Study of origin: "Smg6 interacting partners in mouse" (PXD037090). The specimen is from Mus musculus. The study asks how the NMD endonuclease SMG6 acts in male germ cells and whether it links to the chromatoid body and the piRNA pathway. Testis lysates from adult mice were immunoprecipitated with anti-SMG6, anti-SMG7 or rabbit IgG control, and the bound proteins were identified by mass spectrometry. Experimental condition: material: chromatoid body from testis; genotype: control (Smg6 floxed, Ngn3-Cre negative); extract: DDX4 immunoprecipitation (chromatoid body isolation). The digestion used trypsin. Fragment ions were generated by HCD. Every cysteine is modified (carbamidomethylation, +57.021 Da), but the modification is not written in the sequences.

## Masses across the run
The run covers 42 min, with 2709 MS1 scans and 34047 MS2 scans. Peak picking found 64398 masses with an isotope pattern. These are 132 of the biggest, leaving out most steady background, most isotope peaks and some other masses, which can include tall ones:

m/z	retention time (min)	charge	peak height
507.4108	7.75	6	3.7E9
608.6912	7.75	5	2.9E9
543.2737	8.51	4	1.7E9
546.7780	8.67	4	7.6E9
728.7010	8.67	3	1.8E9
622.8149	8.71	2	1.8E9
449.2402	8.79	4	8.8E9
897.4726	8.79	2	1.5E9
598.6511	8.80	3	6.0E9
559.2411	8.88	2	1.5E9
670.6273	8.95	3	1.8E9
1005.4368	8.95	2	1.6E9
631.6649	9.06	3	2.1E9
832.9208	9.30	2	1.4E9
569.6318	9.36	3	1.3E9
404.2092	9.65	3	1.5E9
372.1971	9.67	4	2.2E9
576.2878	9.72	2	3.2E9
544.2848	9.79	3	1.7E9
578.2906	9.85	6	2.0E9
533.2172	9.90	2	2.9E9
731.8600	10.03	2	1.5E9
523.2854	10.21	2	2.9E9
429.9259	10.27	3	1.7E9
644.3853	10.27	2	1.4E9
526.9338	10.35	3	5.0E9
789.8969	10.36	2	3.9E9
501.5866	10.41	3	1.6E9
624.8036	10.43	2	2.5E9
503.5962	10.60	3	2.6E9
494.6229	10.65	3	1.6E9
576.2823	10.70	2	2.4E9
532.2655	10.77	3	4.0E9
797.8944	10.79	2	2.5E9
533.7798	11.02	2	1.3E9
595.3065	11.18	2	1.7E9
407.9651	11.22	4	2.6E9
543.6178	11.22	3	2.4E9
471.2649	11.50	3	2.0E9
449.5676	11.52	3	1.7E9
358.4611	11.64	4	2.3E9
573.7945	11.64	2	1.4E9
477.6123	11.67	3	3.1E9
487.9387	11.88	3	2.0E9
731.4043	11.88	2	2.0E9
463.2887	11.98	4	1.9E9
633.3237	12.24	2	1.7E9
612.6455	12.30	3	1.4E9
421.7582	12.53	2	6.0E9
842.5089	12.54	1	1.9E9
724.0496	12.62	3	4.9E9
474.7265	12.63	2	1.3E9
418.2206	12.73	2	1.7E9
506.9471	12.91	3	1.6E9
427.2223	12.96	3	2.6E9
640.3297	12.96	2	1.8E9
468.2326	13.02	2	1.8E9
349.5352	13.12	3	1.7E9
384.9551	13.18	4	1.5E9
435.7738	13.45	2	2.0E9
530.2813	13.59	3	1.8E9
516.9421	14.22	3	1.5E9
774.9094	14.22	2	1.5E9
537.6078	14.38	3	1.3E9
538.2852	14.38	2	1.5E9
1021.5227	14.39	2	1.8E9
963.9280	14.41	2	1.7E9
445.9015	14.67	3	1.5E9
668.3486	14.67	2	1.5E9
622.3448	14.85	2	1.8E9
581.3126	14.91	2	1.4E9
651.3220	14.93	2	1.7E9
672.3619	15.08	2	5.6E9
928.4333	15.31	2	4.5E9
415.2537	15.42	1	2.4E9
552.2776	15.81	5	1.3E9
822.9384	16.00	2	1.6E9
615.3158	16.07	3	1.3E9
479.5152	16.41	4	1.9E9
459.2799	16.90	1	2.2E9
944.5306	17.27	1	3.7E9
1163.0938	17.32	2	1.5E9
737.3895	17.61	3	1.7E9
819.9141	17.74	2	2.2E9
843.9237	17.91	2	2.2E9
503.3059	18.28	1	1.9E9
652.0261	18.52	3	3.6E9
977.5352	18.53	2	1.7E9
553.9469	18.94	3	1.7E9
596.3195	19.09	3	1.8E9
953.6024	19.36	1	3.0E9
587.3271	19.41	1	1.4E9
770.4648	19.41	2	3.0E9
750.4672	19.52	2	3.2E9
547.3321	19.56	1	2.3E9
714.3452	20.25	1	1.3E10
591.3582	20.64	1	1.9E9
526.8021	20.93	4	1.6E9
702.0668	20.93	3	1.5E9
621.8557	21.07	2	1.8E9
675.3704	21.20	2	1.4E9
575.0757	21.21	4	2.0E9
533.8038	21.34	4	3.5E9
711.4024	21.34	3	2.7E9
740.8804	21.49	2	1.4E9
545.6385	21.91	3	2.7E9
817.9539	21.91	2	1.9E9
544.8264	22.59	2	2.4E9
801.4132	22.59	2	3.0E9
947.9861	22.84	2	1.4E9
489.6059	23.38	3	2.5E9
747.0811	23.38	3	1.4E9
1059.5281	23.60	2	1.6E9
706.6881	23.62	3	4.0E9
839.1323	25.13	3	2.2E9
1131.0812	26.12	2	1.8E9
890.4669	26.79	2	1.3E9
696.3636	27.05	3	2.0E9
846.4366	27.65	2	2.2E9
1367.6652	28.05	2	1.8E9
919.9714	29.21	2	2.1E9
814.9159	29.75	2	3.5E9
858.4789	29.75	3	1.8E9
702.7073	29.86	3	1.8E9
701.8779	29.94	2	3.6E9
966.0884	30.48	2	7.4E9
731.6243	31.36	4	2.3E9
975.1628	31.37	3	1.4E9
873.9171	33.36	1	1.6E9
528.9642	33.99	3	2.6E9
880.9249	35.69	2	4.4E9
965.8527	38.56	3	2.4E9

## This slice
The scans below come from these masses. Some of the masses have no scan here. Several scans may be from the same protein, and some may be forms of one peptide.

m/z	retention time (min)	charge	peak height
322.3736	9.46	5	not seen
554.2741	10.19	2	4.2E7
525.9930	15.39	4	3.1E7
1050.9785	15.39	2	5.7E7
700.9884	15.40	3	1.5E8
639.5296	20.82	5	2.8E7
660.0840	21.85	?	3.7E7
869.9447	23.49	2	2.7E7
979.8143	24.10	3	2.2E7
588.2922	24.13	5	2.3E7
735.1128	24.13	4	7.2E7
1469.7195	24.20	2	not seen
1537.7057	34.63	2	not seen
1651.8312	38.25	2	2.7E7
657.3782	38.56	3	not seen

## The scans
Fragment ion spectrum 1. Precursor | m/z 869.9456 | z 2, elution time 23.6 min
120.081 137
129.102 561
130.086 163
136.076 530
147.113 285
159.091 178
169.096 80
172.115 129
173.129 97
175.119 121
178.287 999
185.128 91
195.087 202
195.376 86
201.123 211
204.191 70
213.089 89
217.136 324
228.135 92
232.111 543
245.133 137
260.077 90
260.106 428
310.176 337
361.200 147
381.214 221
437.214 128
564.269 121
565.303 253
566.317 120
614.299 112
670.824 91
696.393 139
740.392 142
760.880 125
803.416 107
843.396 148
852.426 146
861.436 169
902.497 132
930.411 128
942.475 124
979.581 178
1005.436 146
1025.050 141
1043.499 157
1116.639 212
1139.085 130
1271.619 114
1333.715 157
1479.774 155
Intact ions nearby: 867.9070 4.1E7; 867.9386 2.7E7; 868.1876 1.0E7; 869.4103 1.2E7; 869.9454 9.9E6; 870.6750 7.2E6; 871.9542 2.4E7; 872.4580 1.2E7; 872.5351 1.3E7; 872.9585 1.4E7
Best hit: CVFSEHGLLTTLAYK (confidence 99%)
From: Glycerol kinase 2 (Gk2, Q9WU65)
Interpreted peaks: {"129.102": "y1-18", "232.111": "a2", "136.076": "immonium Y", "260.106": "b2", "310.176": "y2", "147.113": "y1", "381.214": "y3", "1116.639": "y10", "195.087": "int. HG", "979.581": "y9", "861.436": "precursor-17^2", "130.086": "y1-17", "1043.499": "b9", "1479.774": "y13", "740.392": "y13^2", "696.393": "y6", "120.081": "immonium F", "437.214": "int. EHGL", "930.411": "b8", "614.299": "b11-18^2", "185.128": "int. LA"}

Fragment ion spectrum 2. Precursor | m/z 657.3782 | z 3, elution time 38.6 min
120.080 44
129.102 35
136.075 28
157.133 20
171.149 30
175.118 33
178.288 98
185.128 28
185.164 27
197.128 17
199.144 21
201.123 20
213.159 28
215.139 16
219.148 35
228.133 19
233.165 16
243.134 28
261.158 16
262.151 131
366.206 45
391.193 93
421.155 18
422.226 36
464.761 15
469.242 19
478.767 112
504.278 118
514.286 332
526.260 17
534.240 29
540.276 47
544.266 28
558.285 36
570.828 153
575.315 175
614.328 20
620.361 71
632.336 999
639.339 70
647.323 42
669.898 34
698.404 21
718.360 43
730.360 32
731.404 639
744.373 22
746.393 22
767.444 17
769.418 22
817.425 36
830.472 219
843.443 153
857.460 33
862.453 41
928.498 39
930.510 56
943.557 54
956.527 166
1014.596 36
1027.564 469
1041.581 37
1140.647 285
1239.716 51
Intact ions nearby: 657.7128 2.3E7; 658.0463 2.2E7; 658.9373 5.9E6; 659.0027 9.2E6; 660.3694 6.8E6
Best hit: VPIPCYLIALVVGALESR (confidence 98%)
From: Leukotriene A-4 hydrolase (Lta4h, P24527)
Interpreted peaks: {"632.336": "y6", "731.404": "y7", "1027.564": "b9", "1140.647": "b10", "830.472": "y8", "575.315": "y5", "956.527": "b8", "843.443": "b7", "262.151": "y2", "504.278": "y4", "391.193": "y3", "943.557": "y9", "1239.716": "b11", "366.206": "y7^2", "718.360": "int. PCYLIA", "647.323": "int. PCYLI", "558.285": "y5-17", "1014.596": "y10", "175.118": "y1", "730.360": "b6", "171.149": "int. VV-28", "534.240": "int. IPCY", "243.134": "int. LE", "185.128": "int. IA", "213.159": "int. LV", "136.075": "immonium Y", "185.164": "int. LV-28", "744.373": "int. PIPCYL", "199.144": "int. VV", "614.328": "y6-18", "157.133": "int. IA-28", "228.133": "int. VGA", "421.155": "int. PCY", "197.128": "b2", "215.139": "int. LE-28"}

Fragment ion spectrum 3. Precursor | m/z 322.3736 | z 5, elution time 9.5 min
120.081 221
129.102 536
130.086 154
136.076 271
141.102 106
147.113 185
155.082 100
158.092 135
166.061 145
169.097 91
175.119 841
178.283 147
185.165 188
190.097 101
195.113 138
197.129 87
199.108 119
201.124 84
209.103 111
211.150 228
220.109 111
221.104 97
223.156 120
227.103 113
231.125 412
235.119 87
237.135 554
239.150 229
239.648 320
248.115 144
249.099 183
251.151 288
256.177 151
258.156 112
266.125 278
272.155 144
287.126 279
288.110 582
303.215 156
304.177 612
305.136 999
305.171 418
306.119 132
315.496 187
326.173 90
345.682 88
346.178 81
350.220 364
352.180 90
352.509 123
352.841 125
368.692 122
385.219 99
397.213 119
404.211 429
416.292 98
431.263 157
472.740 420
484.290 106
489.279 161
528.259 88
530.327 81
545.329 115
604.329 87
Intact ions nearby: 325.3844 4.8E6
Best hit: VHLVSQHAEEFRR (confidence 99%)
From: ATP-dependent RNA helicase DHX58 (Dhx58, Q99J87)
Interpreted peaks: {"175.119": "y1", "237.135": "b2", "404.211": "y6^2", "472.740": "y7^2", "350.220": "b3", "239.648": "y3^2", "120.081": "immonium F", "315.496": "y7^3", "158.092": "y1-17", "368.692": "y5^2", "528.259": "y8-17^2"}

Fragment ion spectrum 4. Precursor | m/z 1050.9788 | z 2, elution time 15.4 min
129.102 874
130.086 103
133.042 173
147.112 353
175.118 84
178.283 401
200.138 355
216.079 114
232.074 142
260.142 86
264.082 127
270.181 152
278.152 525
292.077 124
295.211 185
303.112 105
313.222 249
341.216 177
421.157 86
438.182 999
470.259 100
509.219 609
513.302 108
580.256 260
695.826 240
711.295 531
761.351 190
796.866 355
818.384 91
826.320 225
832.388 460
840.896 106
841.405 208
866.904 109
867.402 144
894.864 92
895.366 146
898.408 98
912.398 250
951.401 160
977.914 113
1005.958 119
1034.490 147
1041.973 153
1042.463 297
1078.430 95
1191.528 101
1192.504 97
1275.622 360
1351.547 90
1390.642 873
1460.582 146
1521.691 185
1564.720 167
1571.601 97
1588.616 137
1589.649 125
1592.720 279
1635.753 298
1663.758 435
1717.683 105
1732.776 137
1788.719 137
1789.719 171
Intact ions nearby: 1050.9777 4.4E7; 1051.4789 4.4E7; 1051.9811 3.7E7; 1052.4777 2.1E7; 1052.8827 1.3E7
Best hit: AKLAEQAERYDDMAACMK (confidence 99%)
From: 14-3-3 protein zeta/delta (Ywhaz, P63101)
Interpreted peaks: {"438.182": "y3", "129.102": "y1-18", "1390.642": "b12", "509.219": "y4", "711.295": "y6", "278.152": "y2", "832.388": "b15^2", "1663.758": "b15", "1275.622": "b11", "796.866": "b14^2", "200.138": "b2", "147.112": "y1", "1042.463": "precursor-17^2", "1592.720": "b14", "580.256": "y5", "912.398": "b16^2", "313.222": "b3", "695.826": "b12^2", "826.320": "y7", "761.351": "b13^2", "295.211": "b3-18", "1521.691": "b13", "133.042": "immonium C(cam)", "1789.719": "y15 M+1", "951.401": "y16^2", "1041.973": "precursor-18^2", "1460.582": "y12", "895.366": "y15^2 M+1", "232.074": "int. AC", "1588.616": "y13", "1788.719": "y15", "264.082": "int. CM-28", "292.077": "int. CM", "977.914": "b17^2", "513.302": "b5", "303.112": "int. AAC", "1717.683": "y14", "130.086": "y1-17", "1571.601": "y13-17", "894.864": "y15^2", "260.142": "y2-18", "421.157": "y3-17"}

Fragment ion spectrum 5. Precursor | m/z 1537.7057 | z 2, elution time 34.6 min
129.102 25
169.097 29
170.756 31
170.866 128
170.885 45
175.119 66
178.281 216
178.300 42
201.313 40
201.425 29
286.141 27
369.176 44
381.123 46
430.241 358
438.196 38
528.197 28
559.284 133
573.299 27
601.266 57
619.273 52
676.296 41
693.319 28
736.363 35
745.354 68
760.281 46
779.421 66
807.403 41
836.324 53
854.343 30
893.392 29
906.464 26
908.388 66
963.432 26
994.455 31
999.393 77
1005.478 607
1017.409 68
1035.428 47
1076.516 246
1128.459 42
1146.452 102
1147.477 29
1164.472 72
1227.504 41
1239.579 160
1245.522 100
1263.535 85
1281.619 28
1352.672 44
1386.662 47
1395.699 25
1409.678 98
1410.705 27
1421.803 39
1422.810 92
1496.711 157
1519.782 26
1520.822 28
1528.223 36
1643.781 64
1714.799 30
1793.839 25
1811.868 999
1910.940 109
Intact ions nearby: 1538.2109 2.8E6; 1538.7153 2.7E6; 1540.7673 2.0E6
Best hit: EVGTSYGCYFVPAFSGLYAPYWEPSAR (confidence 99%)
From: Glycerol kinase 2 (Gk2, Q9WU65) (or a close relative)
Interpreted peaks: {"1811.868": "y16", "1005.478": "y8", "430.241": "y4", "1076.516": "y9", "1239.579": "y10", "1496.711": "y13", "559.284": "y5", "1910.940": "y17", "1146.452": "b10-18", "1245.522": "b11-18", "1409.678": "y12", "1263.535": "b11", "999.393": "b9-18", "1164.472": "b10", "745.354": "y6", "1017.409": "b9", "175.119": "y1", "1643.781": "y14", "836.324": "b8-18", "619.273": "b6-18", "381.123": "int. YGC", "369.176": "b4-18", "1352.672": "y11", "676.296": "b7-18", "1714.799": "y15", "854.343": "b8", "169.097": "int. PA", "286.141": "b3", "573.299": "int. PAFSGL", "1793.839": "y16-18"}

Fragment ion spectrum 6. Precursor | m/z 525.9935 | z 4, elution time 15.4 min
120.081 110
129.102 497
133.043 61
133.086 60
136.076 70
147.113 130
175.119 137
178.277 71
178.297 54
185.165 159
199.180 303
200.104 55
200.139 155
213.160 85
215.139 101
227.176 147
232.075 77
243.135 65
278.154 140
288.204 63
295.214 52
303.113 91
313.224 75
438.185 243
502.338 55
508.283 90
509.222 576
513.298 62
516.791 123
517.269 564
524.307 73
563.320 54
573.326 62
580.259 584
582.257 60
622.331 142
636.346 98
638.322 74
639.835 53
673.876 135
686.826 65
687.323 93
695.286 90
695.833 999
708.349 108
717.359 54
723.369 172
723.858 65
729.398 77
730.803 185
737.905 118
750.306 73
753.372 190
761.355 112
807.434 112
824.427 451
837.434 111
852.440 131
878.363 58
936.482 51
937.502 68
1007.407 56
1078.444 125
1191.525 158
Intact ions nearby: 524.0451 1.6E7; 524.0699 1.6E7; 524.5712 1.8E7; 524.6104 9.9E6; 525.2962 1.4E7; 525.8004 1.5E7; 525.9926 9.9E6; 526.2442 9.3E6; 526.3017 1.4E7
The same neutral mass as scan 4, at another charge and at about the same time. The peaks in common include that scan's b5, b12^2, b13^2, y1, y2, y3, y4 and y5.
Best hit: AKLAEQAERYDDMAACMK (confidence 99%)
From: 14-3-3 protein zeta/delta (Ywhaz, P63101)
Interpreted peaks: {"695.833": "b12^2", "580.259": "y5", "509.222": "y4", "129.102": "y1-18", "438.185": "y3", "730.803": "y12^2", "200.139": "b2", "278.154": "y2", "147.113": "y1", "761.355": "b13^2", "687.323": "b12-17^2", "303.113": "int. AAC", "695.286": "y11^2", "232.075": "int. AC", "313.224": "b3", "638.322": "b11^2", "136.076": "immonium Y", "686.826": "b12-18^2", "513.298": "b5", "133.043": "immonium C(cam)", "200.104": "int. QA", "295.214": "b3-18"}

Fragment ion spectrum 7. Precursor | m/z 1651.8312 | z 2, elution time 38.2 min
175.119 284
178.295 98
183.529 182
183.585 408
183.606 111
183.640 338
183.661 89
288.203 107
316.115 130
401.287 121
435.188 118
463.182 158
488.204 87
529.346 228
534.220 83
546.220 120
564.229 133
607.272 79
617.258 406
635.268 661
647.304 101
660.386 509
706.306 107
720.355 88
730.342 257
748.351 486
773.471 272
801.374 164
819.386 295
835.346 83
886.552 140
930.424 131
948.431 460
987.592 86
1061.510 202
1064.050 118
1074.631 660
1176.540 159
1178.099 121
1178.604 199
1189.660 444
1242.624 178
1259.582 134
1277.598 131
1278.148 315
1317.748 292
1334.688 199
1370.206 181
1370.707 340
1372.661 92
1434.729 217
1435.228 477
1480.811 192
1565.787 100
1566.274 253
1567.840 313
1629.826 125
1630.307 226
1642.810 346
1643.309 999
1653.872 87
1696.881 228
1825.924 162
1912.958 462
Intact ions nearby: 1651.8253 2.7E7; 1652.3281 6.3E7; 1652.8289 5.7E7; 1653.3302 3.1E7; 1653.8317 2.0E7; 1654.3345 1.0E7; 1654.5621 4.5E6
Best hit: TAFDEAIAELDTLSEESYKDSTLIMQLLR (confidence 90%)
From: 14-3-3 protein zeta/delta (Ywhaz, P63101)
Interpreted peaks: {"1643.309": "precursor-17^2", "635.268": "b6", "1074.631": "y9", "660.386": "y5", "748.351": "b7", "1435.228": "y25^2 M+1", "1912.958": "y16", "948.431": "b9", "1189.660": "y10", "617.258": "b6-18", "1642.810": "precursor-18^2", "1370.707": "y24^2 M+1", "1278.148": "y22^2", "1567.840": "y13", "819.386": "b8", "1317.748": "y11", "175.119": "y1", "773.471": "y6", "730.342": "b7-18", "529.346": "y4", "1696.881": "y14", "1434.729": "y25^2", "1061.510": "b10", "1178.604": "y20^2 M+1", "1334.688": "y23^2", "1480.811": "y12", "1370.206": "y24^2", "1242.624": "y21^2", "801.374": "b8-18", "1825.924": "y15", "1176.540": "b11", "463.182": "int. AFDE", "886.552": "y7", "1259.582": "b12-18", "564.229": "b5", "930.424": "b9-18", "1277.598": "b12", "316.115": "int. DEA", "401.287": "y3", "1178.099": "y20^2", "546.220": "b5-18", "1064.050": "y18^2", "435.188": "b4", "288.203": "y2", "1565.787": "y27^2", "1372.661": "b13-18", "720.355": "a7", "987.592": "y8", "607.272": "a6"}

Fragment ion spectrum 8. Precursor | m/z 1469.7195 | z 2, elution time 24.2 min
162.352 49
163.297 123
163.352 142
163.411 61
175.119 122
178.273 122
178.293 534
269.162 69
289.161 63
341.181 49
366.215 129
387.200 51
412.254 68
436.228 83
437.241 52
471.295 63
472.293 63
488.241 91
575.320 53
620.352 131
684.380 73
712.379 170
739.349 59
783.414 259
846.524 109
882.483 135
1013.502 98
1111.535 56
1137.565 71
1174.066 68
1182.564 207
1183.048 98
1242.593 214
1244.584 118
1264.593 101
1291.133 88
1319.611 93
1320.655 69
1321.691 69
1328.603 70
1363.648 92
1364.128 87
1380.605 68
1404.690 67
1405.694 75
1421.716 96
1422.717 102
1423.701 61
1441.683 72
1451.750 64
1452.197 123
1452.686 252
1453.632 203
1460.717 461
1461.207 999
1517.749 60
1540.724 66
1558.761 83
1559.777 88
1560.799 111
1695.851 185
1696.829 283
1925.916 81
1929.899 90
Best hit: VIAQYHAVMNDHHTSEEELLAIFNR as its M+1 isotope (confidence 90%); else VIAQYHAVMN[Deamidated]DHHTSEEELLAIFNR (confidence 5%)
Either deamidation, or the instrument picked a heavier isotope.
From: Cell growth-regulating nucleolar protein (Lyar, Q08288)
Interpreted peaks (first sequence): {"1461.207": "precursor-17^2 M+1", "1460.717": "precursor-17^2", "783.414": "b7", "1242.593": "b11", "1695.851": "y14", "712.379": "b6", "882.483": "b8", "620.352": "y5", "175.119": "y1", "846.524": "y7", "1422.717": "y12 M+1", "1421.716": "y12", "1559.777": "y13 M+1", "1558.761": "y13", "436.228": "y3", "1405.694": "y12-17 M+1", "684.380": "a6", "1320.655": "y11", "412.254": "b4", "1404.690": "y12-17", "289.161": "y2", "575.320": "b5"}

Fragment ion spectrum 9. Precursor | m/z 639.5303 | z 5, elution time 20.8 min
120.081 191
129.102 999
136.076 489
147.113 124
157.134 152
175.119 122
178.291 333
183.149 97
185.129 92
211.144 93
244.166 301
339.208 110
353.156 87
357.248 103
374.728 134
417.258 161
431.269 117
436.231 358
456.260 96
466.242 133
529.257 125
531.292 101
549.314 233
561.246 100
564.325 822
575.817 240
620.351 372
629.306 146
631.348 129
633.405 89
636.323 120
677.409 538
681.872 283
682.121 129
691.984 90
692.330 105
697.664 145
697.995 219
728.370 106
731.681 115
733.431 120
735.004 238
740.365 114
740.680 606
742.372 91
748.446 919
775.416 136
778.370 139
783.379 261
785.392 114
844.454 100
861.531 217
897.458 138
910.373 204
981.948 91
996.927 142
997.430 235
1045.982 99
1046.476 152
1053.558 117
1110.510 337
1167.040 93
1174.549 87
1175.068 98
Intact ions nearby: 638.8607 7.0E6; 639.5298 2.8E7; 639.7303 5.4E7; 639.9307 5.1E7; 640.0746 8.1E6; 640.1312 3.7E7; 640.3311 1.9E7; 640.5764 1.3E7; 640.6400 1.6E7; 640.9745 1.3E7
Best hit: KVIAQYHAVMNDHHTSEEELLAIFNRK (confidence 90%)
From: Cell growth-regulating nucleolar protein (Lyar, Q08288)
Interpreted peaks: {"129.102": "y1-18", "748.446": "y6", "564.325": "y4", "740.680": "b19^3", "677.409": "y5", "136.076": "immonium Y", "1110.510": "b19^2", "697.995": "b18^3 M+1", "861.531": "y7", "120.081": "immonium F", "417.258": "y3", "157.134": "int. IA-28", "1046.476": "b18^2 M+1", "697.664": "b18^3", "778.370": "b20^3", "775.416": "y13^2", "374.728": "y6^2", "147.113": "y1", "431.269": "y7^2", "785.392": "y20^3", "339.208": "y5^2", "1045.982": "b18^2", "456.260": "b8^2", "211.144": "b2-17", "185.129": "int. IA"}

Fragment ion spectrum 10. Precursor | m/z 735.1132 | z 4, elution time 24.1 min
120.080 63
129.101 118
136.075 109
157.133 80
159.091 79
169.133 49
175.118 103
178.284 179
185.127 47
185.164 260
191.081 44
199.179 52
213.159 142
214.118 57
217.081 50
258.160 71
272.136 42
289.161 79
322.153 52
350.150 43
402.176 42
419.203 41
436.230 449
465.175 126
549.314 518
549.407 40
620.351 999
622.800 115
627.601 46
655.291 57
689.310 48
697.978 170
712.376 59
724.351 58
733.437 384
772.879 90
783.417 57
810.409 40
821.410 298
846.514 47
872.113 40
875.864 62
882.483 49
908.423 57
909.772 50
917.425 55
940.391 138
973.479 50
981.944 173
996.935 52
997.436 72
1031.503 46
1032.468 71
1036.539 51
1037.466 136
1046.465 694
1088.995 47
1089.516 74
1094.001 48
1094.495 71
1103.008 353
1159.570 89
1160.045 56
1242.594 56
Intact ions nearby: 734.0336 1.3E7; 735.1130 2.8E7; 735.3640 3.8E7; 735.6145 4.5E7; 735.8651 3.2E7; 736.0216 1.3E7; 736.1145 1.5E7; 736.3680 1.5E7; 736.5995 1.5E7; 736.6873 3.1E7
Best hit: VIAQYHAVMNDHHTSEEELLAIFNR (confidence 99%)
From: Cell growth-regulating nucleolar protein (Lyar, Q08288)
Interpreted peaks: {"620.351": "y5", "1046.465": "b18^2", "549.314": "y4", "436.230": "y3", "733.437": "y6", "1103.008": "b19^2", "185.164": "a2", "981.944": "b17^2", "697.978": "b18^3", "213.159": "b2", "1037.466": "b18-18^2", "136.075": "immonium Y", "175.118": "y1", "157.133": "int. IA-28", "289.161": "y2", "1094.495": "b19-17^2", "120.080": "immonium F", "712.376": "b6", "783.417": "b7", "908.423": "b16-18^2", "1242.594": "b11", "917.425": "b16^2", "217.081": "int. SE", "882.483": "b8", "1094.001": "b19-18^2", "846.514": "y7", "185.127": "int. IA", "272.136": "y2-17", "419.203": "y3-17"}

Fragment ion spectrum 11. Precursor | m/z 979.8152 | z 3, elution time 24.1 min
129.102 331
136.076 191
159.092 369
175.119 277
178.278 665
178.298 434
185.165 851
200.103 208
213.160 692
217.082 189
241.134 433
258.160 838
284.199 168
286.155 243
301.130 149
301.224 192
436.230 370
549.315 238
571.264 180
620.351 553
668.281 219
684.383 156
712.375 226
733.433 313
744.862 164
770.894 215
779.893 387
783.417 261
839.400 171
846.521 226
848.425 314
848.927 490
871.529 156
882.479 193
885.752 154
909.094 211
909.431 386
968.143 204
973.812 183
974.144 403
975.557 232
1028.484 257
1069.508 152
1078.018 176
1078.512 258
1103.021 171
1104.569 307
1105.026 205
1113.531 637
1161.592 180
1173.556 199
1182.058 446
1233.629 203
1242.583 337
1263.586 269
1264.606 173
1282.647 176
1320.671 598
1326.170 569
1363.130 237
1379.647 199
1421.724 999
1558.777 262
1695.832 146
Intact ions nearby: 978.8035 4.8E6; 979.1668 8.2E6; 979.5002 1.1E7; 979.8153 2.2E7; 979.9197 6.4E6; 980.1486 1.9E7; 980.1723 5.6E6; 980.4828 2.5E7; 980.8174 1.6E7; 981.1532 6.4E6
Same neutral mass as scan 10, in a different charge state and at about the same time. Recurring here: that scan's b11, b19^2, y1, y3, y4, y5, y6 and y7.
Best hit: VIAQYHAVMNDHHTSEEELLAIFNR (confidence 99%)
From: Cell growth-regulating nucleolar protein (Lyar, Q08288)
Interpreted peaks: {"1421.724": "y12", "185.165": "a2", "213.160": "b2", "1113.531": "y19^2", "1320.671": "y11", "620.351": "y5", "848.927": "y14^2 M+1", "1182.058": "y20^2", "974.144": "precursor-17^3", "779.893": "y13^2", "909.431": "y23^3 M+1", "436.230": "y3", "1242.583": "b11", "848.425": "y14^2", "733.433": "y6", "175.119": "y1", "1263.586": "y21^2", "1558.777": "y13", "783.417": "b7", "1078.512": "y18^2 M+1", "1028.484": "y17^2", "549.315": "y4", "1363.130": "y23^2", "975.557": "y8", "712.375": "b6", "846.521": "y7", "770.894": "y13-18^2", "909.094": "y23^3", "200.103": "int. AQ", "1105.026": "y19-17^2", "1233.629": "y10", "1173.556": "y20-17^2", "1379.647": "b12", "882.479": "b8", "136.076": "immonium Y", "217.082": "int. SE", "973.812": "precursor-18^3", "1078.018": "y18^2", "1103.021": "b19^2", "284.199": "b3", "684.383": "a6", "1069.508": "y18-17^2", "301.130": "int. YH", "1695.832": "y14"}

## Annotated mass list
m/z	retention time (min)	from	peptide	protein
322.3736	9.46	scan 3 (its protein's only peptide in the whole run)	VHLVSQHAEEFRR	Dhx58 (rests on one peptide)
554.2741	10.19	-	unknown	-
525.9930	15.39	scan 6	AKLAEQAERYDDMAACMK	Ywhaz
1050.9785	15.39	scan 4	AKLAEQAERYDDMAACMK	Ywhaz
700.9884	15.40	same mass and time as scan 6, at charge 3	AKLAEQAERYDDMAACMK	Ywhaz
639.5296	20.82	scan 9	KVIAQYHAVMNDHHTSEEELLAIFNRK	Lyar
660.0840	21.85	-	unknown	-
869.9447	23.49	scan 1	CVFSEHGLLTTLAYK	Gk2
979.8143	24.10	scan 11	VIAQYHAVMNDHHTSEEELLAIFNR	Lyar
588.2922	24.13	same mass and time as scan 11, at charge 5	VIAQYHAVMNDHHTSEEELLAIFNR	Lyar
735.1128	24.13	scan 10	VIAQYHAVMNDHHTSEEELLAIFNR	Lyar
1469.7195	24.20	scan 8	VIAQYHAVMNDHHTSEEELLAIFNR as its M+1 isotope	Lyar
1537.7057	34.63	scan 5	EVGTSYGCYFVPAFSGLYAPYWEPSAR	Gk2 (or a close relative)
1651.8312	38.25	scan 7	TAFDEAIAELDTLSEESYKDSTLIMQLLR	Ywhaz
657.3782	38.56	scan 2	VPIPCYLIALVVGALESR	Lta4h

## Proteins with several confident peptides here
- Scans 1 and 5: 2 peptides of Glycerol kinase 2 (Gk2, Q9WU65). These scans cover residues 293-307 and 351-377 of its 554 residues. 1 of the peptides could also come from a close relative.
- Scans 4, 6 and 7: 2 peptides of 14-3-3 protein zeta/delta (Ywhaz, P63101). These scans cover residues 10-27 and 194-222 of its 245 residues.
- Scans 8, 9, 10 and 11: 2 peptides of Cell growth-regulating nucleolar protein (Lyar, Q08288). These scans cover residues 344-370 of its 388 residues.